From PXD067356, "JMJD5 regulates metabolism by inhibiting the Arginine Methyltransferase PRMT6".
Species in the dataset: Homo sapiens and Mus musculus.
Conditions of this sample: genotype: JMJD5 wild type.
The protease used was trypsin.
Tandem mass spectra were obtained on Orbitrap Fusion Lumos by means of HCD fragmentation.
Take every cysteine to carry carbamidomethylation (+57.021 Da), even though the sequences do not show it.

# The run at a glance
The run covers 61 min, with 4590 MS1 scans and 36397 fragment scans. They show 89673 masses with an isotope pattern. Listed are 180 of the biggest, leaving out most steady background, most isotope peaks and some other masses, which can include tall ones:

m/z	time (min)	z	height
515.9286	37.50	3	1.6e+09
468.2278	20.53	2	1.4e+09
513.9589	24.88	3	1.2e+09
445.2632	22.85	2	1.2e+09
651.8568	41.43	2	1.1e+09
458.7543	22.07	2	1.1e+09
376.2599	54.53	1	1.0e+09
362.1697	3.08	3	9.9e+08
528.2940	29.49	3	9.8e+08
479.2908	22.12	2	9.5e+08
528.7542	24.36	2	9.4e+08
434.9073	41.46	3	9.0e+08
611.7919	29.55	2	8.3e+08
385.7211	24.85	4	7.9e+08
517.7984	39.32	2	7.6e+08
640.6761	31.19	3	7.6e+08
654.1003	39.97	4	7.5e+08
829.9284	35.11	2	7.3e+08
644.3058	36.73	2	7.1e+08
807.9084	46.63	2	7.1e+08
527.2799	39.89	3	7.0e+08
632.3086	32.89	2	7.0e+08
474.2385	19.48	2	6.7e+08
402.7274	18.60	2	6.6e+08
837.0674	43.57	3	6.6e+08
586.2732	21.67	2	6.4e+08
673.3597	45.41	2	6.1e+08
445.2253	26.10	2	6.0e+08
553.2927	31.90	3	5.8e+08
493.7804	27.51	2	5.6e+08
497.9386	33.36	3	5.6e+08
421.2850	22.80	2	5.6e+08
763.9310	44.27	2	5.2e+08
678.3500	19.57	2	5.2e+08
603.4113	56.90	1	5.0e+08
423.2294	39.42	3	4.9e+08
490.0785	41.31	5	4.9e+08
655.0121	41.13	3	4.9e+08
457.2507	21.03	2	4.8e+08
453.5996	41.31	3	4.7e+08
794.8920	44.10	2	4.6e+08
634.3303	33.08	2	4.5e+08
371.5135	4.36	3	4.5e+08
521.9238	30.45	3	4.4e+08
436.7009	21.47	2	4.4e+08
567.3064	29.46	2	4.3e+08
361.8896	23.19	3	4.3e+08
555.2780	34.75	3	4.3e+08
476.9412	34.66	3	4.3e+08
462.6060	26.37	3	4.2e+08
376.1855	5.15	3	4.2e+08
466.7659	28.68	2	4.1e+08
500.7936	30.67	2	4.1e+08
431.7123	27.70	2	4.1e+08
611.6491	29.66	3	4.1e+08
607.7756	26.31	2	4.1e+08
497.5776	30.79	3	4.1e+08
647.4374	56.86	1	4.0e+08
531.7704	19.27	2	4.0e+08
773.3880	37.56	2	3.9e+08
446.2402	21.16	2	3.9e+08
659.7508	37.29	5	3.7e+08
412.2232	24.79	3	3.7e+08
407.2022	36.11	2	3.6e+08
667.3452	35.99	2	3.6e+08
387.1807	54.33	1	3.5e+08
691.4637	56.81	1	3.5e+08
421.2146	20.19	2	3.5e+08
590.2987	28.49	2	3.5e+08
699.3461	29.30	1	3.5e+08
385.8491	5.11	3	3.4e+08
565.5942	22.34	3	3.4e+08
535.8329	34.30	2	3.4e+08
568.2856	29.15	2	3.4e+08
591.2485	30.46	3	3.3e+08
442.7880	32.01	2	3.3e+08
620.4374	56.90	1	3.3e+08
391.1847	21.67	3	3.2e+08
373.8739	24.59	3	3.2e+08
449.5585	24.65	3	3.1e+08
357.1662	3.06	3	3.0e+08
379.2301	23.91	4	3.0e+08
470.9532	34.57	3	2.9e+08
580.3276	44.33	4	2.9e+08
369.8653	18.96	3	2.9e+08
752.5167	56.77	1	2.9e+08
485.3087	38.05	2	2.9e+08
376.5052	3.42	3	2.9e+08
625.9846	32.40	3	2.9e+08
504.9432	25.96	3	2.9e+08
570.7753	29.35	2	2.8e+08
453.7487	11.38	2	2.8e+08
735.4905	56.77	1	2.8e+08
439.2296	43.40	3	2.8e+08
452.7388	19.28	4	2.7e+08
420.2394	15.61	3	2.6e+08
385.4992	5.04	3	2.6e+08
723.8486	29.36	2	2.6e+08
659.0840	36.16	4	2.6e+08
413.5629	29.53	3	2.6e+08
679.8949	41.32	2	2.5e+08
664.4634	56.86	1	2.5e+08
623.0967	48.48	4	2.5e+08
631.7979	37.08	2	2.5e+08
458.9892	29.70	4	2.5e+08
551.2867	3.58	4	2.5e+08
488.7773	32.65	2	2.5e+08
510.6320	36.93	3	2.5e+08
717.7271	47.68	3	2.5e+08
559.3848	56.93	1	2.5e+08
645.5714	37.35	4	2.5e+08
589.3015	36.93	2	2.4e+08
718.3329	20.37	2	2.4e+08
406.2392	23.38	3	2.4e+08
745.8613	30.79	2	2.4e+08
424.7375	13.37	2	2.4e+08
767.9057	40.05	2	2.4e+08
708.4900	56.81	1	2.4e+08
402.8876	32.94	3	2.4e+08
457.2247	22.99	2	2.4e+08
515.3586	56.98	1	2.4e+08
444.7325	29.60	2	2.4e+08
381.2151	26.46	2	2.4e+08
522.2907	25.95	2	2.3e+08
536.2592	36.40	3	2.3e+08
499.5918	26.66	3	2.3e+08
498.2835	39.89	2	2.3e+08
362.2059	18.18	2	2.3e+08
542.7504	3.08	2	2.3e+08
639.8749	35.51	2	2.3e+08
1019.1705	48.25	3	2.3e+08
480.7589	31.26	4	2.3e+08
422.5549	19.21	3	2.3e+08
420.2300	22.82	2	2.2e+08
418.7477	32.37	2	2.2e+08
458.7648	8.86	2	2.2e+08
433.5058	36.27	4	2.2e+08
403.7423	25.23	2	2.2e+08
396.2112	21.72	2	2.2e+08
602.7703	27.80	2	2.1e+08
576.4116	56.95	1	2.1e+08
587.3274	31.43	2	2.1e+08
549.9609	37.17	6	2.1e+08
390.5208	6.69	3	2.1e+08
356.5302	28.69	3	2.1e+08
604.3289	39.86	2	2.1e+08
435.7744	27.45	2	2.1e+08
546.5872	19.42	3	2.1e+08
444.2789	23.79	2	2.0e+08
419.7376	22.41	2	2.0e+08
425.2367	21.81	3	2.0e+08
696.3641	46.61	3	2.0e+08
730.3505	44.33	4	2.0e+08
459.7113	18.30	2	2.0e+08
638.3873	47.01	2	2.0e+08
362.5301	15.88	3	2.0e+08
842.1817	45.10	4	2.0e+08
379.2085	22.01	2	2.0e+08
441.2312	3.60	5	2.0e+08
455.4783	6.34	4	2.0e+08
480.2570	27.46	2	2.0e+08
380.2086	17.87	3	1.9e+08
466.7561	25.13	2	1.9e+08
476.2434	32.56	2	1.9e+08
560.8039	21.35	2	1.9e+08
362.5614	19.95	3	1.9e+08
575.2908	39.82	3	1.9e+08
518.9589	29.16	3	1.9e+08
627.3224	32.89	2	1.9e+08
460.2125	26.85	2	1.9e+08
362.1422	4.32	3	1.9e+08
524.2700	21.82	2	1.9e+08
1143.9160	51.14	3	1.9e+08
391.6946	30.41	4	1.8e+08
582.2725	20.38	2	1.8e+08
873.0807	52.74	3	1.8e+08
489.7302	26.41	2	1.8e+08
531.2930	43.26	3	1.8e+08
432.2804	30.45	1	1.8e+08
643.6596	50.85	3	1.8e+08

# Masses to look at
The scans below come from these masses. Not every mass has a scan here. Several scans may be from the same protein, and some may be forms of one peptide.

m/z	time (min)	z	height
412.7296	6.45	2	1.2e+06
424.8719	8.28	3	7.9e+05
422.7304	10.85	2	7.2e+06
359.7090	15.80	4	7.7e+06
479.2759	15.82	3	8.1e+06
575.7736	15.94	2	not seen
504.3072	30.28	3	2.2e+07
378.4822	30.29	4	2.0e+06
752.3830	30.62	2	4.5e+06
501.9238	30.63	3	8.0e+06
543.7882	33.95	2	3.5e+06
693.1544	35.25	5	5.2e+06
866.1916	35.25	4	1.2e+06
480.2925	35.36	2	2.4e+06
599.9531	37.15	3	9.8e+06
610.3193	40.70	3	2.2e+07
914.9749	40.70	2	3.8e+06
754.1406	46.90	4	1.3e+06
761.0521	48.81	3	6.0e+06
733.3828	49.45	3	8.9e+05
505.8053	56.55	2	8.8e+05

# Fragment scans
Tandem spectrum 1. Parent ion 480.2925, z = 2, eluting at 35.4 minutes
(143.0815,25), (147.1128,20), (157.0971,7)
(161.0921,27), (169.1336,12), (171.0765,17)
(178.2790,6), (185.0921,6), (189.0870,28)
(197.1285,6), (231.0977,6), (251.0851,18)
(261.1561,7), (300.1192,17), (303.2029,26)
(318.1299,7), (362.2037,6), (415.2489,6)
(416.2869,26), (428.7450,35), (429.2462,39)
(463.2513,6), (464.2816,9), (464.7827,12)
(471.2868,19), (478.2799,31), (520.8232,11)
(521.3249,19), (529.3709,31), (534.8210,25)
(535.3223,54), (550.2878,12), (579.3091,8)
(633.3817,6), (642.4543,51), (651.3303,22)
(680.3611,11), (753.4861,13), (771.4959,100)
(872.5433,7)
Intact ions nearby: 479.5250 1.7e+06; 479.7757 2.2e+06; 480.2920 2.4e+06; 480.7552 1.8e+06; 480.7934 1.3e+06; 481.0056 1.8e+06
Interpreted peaks: 147.1128 y1+, 303.2029 y3+, 416.2869 y4+, 529.3709 y5+, 642.4543 y6+, 771.4959 y7+, 872.5433 y8+, 189.0870 b2+, 318.1299 b3+, 753.4861 y7-H2O+, 171.0765 b2-H2O+, 300.1192 b3-H2O+, 161.0921 a2+, 471.2868 parent-H2O++, 157.0971 int(GV), 231.0977 int(TE)
Possible peptides:
#1 STELLLGVK	secure
From: Rapamycin-insensitive companion of mTOR (RICTOR, Q6R327)

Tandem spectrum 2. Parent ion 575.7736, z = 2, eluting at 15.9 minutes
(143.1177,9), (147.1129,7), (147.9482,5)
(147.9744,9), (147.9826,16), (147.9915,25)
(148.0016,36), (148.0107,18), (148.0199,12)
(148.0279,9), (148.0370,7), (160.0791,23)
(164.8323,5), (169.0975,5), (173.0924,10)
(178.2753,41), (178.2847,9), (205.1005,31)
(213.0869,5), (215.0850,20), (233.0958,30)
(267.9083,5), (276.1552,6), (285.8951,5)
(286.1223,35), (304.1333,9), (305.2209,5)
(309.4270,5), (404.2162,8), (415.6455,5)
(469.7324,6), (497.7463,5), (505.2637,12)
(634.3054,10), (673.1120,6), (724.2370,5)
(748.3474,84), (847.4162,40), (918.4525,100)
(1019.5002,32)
Interpreted peaks: 147.1129 y1+, 276.1552 y2+, 404.2162 y3+, 505.2637 y4+, 634.3054 y5+, 748.3474 y6+, 847.4162 y7+, 918.4525 y8+, 1019.5002 y9+, 233.0958 b2+, 304.1333 b3+, 215.0850 b2-H2O+, 286.1223 b3-H2O+, 205.1005 a2+, 173.0924 int(TA)
Possible peptides:
#1 MTAVNETQEK	secure
From: Centromere-associated protein E (CENPE, Q02224)

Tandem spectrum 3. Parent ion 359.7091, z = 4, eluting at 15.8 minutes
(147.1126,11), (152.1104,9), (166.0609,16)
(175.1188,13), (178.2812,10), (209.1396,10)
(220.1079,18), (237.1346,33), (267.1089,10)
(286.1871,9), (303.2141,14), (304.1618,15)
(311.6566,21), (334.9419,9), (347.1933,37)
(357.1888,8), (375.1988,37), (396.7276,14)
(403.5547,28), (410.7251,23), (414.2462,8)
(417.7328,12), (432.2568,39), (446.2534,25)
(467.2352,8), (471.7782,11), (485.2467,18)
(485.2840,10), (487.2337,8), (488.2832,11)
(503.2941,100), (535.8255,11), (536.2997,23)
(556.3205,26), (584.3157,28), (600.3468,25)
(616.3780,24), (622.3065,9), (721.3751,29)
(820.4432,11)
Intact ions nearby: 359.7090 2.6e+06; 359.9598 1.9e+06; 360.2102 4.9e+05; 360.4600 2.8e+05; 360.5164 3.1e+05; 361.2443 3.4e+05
Interpreted peaks: 147.1126 y1+, 303.2141 y2+, 152.1104 y2++, 432.2568 y3+, 503.2941 y4+, 616.3780 y5+, 535.8255 y10++, 600.3468 y11++, 446.2534 y12+++, 334.9419 y12++++, 237.1346 b2+, 721.3751 b7+, 820.4432 b8+, 410.7251 b8++, 286.1871 y2-NH3+, 414.2462 y3-H2O+, 485.2840 y4-H2O+, 209.1396 a2+, 267.1089 int(HE), 357.1888 int(EAR)
Possible peptides:
#1 VHEARAGVLAERK	secure
From: Small ribosomal subunit protein mS26 (MRPS26, Q9BYN8)

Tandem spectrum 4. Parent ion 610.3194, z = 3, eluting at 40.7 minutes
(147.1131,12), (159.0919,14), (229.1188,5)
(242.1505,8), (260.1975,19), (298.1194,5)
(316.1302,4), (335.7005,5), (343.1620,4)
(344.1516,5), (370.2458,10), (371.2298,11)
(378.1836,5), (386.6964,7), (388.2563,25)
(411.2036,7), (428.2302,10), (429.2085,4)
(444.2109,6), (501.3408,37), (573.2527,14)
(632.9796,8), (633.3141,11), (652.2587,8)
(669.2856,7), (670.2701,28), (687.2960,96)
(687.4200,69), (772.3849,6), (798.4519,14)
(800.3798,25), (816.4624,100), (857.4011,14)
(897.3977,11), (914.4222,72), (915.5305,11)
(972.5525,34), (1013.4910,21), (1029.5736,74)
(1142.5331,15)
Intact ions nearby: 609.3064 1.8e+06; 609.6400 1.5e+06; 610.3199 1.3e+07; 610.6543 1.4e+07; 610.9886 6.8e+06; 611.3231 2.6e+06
Interpreted peaks: 147.1131 y1+, 260.1975 y2+, 388.2563 y3+, 501.3408 y4+, 687.4200 y5+, 816.4624 y6+, 915.5305 y7+, 972.5525 y8+, 1029.5736 y9+, 444.2109 b4+, 573.2527 b5+, 687.2960 b6+, 344.1516 b6++, 800.3798 b7+, 857.4011 b8+, 429.2085 b8++, 914.4222 b9+, 1013.4910 b10+, 1142.5331 b11+, 370.2458 y3-H2O+, 371.2298 y3-NH3+, 335.7005 y5-NH3++, 798.4519 y6-H2O+, 669.2856 b6-H2O+, 670.2701 b6-NH3+, 897.3977 b9-NH3+, 772.3849 a7+, 229.1188 int(VE), 242.1505 int(LQ), 298.1194 int(EW-H2O), 316.1302 int(EW), 343.1620 int(GGVE), 428.2302 int(WLQ), 159.0919 W immonium
Possible peptides:
#1 KEGEENIGGVEWLQIK	secure
From: General transcription factor 3C polypeptide 6 (GTF3C6, Q969F1)

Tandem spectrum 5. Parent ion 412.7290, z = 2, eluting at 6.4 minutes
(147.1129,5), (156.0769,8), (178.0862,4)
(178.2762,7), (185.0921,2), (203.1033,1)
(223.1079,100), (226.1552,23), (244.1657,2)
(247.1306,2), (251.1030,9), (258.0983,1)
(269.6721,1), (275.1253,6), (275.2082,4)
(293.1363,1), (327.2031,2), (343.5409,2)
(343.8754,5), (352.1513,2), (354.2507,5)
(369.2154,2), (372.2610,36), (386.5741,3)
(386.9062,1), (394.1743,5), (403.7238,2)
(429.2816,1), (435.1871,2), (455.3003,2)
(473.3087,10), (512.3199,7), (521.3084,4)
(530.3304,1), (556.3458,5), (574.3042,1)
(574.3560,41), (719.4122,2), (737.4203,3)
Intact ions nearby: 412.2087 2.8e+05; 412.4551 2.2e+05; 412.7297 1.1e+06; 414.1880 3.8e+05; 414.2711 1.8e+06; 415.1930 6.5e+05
Interpreted peaks: 147.1129 y1+, 275.2082 y2+, 372.2610 y3+, 473.3087 y4+, 574.3560 y5+, 737.4203 y6+, 369.2154 y6++, 251.1030 b2+, 352.1513 b3+, 354.2507 y3-H2O+, 455.3003 y4-H2O+, 556.3458 y5-H2O+, 719.4122 y6-H2O+, 435.1871 b4-H2O+, 223.1079 a2+, 403.7238 parent-H2O++, 185.0921 int(TT-H2O), 203.1033 int(TT), 226.1552 int(PK), 327.2031 int(TPK)
Possible peptides:
#1 SYTTPKK	secure
From: Ubiquitin-ribosomal protein eS31 fusion protein (RPS27A, P62979)

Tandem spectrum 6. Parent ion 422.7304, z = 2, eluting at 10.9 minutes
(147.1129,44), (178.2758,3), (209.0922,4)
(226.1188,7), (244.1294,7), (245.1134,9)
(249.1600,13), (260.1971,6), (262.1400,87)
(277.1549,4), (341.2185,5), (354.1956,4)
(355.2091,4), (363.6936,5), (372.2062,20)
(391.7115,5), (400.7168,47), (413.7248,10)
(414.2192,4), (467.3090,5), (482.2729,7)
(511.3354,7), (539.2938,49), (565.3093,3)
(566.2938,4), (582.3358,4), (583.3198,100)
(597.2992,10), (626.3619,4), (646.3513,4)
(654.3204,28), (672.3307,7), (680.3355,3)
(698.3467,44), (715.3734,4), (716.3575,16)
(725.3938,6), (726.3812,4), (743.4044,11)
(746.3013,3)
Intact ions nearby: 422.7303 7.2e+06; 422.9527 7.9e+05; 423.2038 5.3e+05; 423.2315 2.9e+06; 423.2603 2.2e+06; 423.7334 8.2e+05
Interpreted peaks: 147.1129 y1+, 262.1400 y2+, 646.3513 y5+, 743.4044 y6+, 372.2062 y6++, 355.2091 b3+, 583.3198 b5+, 698.3467 b6+, 244.1294 y2-H2O+, 245.1134 y2-NH3+, 725.3938 y6-H2O+, 726.3812 y6-NH3+, 363.6936 y6-NH3++, 565.3093 b5-H2O+, 566.2938 b5-NH3+, 680.3355 b6-H2O+, 413.7248 parent-H2O++, 414.2192 parent-NH3++, 482.2729 int(PRLD), 597.2992 int(PRLDD)
Possible peptides:
#1 TPRLDDK	secure
From: HAUS augmin-like complex subunit 3 (HAUS3, Q68CZ6)

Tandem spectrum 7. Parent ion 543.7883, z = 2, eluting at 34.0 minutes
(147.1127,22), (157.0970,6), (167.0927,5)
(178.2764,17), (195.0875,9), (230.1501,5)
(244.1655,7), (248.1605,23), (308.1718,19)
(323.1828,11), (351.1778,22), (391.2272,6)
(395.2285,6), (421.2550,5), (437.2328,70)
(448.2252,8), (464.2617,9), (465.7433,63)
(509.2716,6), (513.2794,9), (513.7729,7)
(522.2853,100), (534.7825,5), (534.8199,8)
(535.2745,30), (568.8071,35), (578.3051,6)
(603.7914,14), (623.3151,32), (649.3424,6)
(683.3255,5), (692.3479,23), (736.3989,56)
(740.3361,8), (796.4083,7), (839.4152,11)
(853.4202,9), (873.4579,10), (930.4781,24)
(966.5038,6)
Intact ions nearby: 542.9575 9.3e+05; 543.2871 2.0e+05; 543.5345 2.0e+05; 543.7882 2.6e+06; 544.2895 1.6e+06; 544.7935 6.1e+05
Interpreted peaks: 147.1127 y1+, 248.1605 y2+, 395.2285 y3+, 509.2716 y4+, 623.3151 y5+, 736.3989 y6+, 873.4579 y7+, 437.2328 y7++, 930.4781 y8+, 465.7433 y8++, 157.0970 b1+, 351.1778 b3+, 464.2617 b4+, 578.3051 b5+, 692.3479 b6+, 839.4152 b7+, 230.1501 y2-H2O+, 323.1828 a3+, 534.7825 parent-H2O++, 535.2745 parent-NH3++, 167.0927 int(GH-CO), 195.0875 int(GH), 308.1718 int(GHL)
Possible peptides:
#1 (+43.01)-LGHLNNFTK	probable
From: Rapamycin-insensitive companion of mTOR (RICTOR, Q6R327)

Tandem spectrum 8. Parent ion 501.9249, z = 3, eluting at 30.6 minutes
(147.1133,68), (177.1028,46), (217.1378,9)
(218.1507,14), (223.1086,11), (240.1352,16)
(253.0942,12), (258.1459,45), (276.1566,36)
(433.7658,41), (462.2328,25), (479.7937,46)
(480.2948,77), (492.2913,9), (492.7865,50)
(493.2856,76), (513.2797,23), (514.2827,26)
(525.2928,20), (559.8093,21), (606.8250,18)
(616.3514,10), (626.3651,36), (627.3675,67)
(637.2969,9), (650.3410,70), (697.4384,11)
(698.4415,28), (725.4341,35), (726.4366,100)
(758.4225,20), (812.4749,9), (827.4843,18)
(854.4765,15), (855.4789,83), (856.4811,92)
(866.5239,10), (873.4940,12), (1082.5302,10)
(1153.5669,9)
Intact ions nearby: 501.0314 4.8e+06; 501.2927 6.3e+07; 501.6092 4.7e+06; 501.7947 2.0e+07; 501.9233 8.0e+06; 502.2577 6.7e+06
Interpreted peaks: 147.1133 y1+, 218.1507 y2+, 525.2928 y9++, 606.8250 y10++, 650.3410 y11++, 177.1028 a2+
Possible peptides:
#1 GFSYLNERGYVAK	probable
From: Rapamycin-insensitive companion of mTOR (RICTOR, Q6R327)

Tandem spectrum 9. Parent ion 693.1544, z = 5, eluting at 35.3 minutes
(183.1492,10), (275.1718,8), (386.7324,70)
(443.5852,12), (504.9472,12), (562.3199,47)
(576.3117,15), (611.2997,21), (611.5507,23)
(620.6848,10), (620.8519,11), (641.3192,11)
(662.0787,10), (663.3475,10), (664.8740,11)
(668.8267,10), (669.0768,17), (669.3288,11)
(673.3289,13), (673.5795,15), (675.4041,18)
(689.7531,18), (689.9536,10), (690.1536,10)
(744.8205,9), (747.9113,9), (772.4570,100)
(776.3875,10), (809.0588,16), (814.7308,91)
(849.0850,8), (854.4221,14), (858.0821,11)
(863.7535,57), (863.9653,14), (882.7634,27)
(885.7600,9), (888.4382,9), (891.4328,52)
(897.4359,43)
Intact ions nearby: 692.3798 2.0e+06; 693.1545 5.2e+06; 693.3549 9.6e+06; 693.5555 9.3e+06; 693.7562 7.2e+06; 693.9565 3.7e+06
Interpreted peaks: 275.1718 y2+, 562.3199 y5+, 675.4041 y6+, 772.4570 y7+, 386.7324 y7++, 669.3288 y12++, 664.8740 b11++, 443.5852 b11+++, 504.9472 b13+++, 863.9653 b15++, 576.3117 b15+++, 663.3475 b17+++, 776.3875 b20+++, 814.7308 b21+++, 863.7535 b22+++, 897.4359 b23+++, 747.9113 b13-H2O++, 689.7531 parent-NH3^5, 689.9536 parent-NH3^5 isotope, 690.1536 parent-NH3^5 2nd isotope
Possible peptides:
#1 TSNRRIRTLTEPSVDFNHSDDFTPISTVQK	probable
From: Rapamycin-insensitive companion of mTOR (RICTOR, Q6R327)

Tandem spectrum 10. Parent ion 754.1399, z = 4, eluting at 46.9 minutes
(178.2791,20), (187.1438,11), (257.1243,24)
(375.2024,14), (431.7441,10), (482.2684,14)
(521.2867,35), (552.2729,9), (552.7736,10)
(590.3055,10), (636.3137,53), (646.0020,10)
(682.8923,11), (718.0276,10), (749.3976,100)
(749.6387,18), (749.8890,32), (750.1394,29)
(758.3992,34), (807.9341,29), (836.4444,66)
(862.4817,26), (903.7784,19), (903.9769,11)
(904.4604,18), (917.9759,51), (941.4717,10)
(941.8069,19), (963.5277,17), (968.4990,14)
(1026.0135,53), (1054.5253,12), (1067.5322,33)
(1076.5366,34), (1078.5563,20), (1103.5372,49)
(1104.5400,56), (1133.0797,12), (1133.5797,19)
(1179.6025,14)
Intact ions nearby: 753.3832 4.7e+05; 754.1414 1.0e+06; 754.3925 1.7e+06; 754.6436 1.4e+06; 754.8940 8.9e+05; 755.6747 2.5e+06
Interpreted peaks: 521.2867 y4+, 636.3137 y5+, 749.3976 y6+, 375.2024 y6++, 862.4817 y7+, 431.7441 y7++, 963.5277 y8+, 482.2684 y8++, 1078.5563 y9+, 1179.6025 y10+, 590.3055 y10++, 749.8890 y13++, 758.3992 b12++, 807.9341 b13++, 836.4444 b14++, 917.9759 b15++, 968.4990 b16++, 646.0020 b16+++, 1026.0135 b17++, 1076.5366 b18++, 718.0276 b18+++, 1133.0797 b19++, 1067.5322 b18-H2O++, 749.6387 parent-H2O++++, 1133.5797 b19++ isotope
Possible peptides:
#1 EGRQLLRQYLEEVGYTDTILDMRSK	probable
From: Striatin-4 (STRN4, Q9NRL3)

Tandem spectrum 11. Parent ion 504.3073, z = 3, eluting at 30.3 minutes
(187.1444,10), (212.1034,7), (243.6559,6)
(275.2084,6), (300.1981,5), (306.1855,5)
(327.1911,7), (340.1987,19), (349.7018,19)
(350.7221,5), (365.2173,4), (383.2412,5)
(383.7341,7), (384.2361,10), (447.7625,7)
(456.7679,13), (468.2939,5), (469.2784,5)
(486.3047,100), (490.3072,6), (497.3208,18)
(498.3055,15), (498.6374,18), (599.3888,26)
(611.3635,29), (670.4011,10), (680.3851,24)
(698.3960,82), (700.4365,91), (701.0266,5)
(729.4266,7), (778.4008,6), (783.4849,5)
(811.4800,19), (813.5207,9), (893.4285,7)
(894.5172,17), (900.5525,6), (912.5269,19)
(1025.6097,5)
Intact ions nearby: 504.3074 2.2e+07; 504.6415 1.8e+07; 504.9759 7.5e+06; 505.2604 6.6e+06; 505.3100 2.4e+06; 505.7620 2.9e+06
Interpreted peaks: 275.2084 y2+, 486.3047 y4+, 243.6559 y4++, 599.3888 y5+, 300.1981 y5++, 700.4365 y6+, 350.7221 y6++, 813.5207 y7+, 900.5525 y8+, 384.2361 b3+, 497.3208 b4+, 611.3635 b5+, 306.1855 b5++, 698.3960 b6+, 349.7018 b6++, 811.4800 b7+, 912.5269 b8+, 456.7679 b8++, 1025.6097 b9+, 468.2939 y4-H2O+, 469.2784 y4-NH3+, 680.3851 b6-H2O+, 894.5172 b8-H2O+, 447.7625 b8-H2O++, 670.4011 a6+, 783.4849 a7+, 498.3055 parent-H2O+++, 498.6374 parent-NH3+++, 212.1034 int(PN), 340.1987 int(PNK)
Possible peptides:
#1 NRILNSLTLPNKK	secure
From: Rapamycin-insensitive companion of mTOR (RICTOR, Q6R327)

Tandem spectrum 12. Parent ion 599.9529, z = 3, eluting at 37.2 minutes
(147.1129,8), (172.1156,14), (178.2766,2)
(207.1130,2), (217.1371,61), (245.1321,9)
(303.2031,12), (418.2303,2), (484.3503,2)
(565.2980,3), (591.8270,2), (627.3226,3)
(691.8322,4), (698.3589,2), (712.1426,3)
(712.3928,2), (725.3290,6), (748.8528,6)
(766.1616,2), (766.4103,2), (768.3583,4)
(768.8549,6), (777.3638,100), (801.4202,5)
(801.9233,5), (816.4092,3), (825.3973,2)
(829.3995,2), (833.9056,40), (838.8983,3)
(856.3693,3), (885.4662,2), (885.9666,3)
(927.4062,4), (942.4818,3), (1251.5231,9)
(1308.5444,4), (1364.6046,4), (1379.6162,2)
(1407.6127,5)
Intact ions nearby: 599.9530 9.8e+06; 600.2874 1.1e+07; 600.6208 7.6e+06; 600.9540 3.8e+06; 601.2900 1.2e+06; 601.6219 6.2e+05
Interpreted peaks: 147.1129 y1+, 303.2031 y3+, 418.2303 y4+, 565.2980 y5+, 725.3290 y6+, 856.3693 y7+, 927.4062 y8+, 691.8322 y12++, 748.8528 y13++, 777.3638 y14++, 833.9056 y15++, 245.1321 b2+, 942.4818 b9+, 768.3583 y14-H2O++, 768.8549 y14-NH3++, 825.3973 y15-NH3++, 217.1371 a2+
Possible peptides:
#1 MLGNGRLEAMCFDGVK	secure
From: Eukaryotic translation initiation factor 1A, X-chromosomal (EIF1AX, P47813)

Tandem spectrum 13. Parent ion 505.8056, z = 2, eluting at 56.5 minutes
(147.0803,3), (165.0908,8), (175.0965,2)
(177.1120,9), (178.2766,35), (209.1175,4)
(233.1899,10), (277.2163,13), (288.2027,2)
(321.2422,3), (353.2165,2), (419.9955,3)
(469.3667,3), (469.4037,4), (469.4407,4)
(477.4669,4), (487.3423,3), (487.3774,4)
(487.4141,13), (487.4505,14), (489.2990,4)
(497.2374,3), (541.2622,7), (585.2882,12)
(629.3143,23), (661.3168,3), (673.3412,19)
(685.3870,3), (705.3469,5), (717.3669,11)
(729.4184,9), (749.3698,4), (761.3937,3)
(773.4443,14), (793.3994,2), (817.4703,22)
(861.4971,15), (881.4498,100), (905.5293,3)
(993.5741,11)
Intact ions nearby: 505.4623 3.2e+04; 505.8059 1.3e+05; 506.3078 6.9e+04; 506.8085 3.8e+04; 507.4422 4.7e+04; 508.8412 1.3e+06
Interpreted peaks: no assignments
Possible peptides: unknown

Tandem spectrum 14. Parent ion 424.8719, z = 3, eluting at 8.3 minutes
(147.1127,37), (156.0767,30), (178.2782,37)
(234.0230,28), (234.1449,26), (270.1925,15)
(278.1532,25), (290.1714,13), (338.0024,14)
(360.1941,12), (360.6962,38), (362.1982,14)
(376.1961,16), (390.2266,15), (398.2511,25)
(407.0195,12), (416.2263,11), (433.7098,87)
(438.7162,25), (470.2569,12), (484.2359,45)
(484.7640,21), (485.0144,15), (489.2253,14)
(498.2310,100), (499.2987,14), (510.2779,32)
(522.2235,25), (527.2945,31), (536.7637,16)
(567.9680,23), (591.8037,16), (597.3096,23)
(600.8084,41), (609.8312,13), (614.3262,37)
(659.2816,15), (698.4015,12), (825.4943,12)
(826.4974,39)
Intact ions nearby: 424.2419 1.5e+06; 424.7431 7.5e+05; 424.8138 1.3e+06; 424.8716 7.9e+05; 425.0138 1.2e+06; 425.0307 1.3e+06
Interpreted peaks: 147.1127 y1+, 278.1532 y2+, 522.2235 y4+, 659.2816 y5+, 270.1925 b2+, 398.2511 b3+, 527.2945 b4+, 614.3262 b5+, 376.1961 b6++, 433.7098 b7++, 498.2310 b8++, 489.2253 b8-H2O++, 499.2987 a4+
Possible peptides:
#1 RLQESHDEMK	secure
From: Centromere-associated protein E (CENPE, Q02224)

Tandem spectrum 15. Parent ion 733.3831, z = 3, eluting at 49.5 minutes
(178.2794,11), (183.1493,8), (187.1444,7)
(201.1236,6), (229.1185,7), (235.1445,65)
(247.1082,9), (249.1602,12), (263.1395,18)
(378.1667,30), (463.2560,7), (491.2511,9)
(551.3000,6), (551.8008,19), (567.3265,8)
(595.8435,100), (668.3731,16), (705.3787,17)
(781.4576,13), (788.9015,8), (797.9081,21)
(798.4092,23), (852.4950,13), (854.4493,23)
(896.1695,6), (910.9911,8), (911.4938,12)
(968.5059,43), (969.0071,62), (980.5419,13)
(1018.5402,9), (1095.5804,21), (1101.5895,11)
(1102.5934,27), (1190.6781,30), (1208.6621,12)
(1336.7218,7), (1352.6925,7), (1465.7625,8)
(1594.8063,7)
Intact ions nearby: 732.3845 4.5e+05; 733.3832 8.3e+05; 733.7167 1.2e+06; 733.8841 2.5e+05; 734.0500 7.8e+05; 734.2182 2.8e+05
Interpreted peaks: 567.3265 y4+, 668.3731 y5+, 781.4576 y6+, 852.4950 y7+, 1095.5804 y9+, 1208.6621 y10+, 1336.7218 y11+, 1465.7625 y12+, 1594.8063 y13+, 797.9081 y13++, 854.4493 y14++, 910.9911 y15++, 968.5059 y16++, 263.1395 b2+, 378.1667 b3+, 491.2511 b4+, 788.9015 y13-H2O++, 235.1445 a2+, 463.2560 a4+, 201.1236 int(DL-CO), 229.1185 int(DL), 798.4092 y13++ isotope, 911.4938 y15++ isotope, 969.0071 y16++ isotope
Possible peptides:
#1 YVDLIEEQLNEALTTYRK	secure
From: Rapamycin-insensitive companion of mTOR (RICTOR, Q6R327)

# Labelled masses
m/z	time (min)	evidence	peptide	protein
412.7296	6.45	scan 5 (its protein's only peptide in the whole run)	SYTTPKK	RPS27A (rests on one peptide)
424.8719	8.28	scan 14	RLQESHDEMK	CENPE
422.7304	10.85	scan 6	TPRLDDK	HAUS3
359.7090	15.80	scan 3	VHEARAGVLAERK	MRPS26
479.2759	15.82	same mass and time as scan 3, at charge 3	VHEARAGVLAERK	MRPS26
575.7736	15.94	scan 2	MTAVNETQEK	CENPE
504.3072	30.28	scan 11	NRILNSLTLPNKK	RICTOR
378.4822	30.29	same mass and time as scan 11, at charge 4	NRILNSLTLPNKK	RICTOR
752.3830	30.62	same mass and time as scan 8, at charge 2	GFSYLNERGYVAK	RICTOR
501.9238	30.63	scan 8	GFSYLNERGYVAK	RICTOR
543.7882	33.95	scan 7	(+43.01)-LGHLNNFTK	RICTOR
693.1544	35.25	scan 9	TSNRRIRTLTEPSVDFNHSDDFTPISTVQK	RICTOR
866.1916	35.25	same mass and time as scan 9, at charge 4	TSNRRIRTLTEPSVDFNHSDDFTPISTVQK	RICTOR
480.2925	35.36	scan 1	STELLLGVK	RICTOR
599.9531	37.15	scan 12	MLGNGRLEAMCFDGVK	EIF1AX
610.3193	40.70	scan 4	KEGEENIGGVEWLQIK	GTF3C6
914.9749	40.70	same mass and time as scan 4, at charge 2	KEGEENIGGVEWLQIK	GTF3C6
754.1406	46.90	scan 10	EGRQLLRQYLEEVGYTDTILDMRSK	STRN4
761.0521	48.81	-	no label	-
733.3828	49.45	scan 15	YVDLIEEQLNEALTTYRK	RICTOR
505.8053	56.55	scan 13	no label	-

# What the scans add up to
- Scans 1, 7, 8, 9, 11 and 15: 6 peptides of Rapamycin-insensitive companion of mTOR (RICTOR, Q6R327). These scans cover residues 57-65, 814-826, 839-856, 1096-1108, 1126-1155 and 1591-1599 of its 1708 residues.
- Scans 2 and 14: 2 peptides of Centromere-associated protein E (CENPE, Q02224). These scans cover residues 1429-1438 and 1633-1642 of its 2701 residues.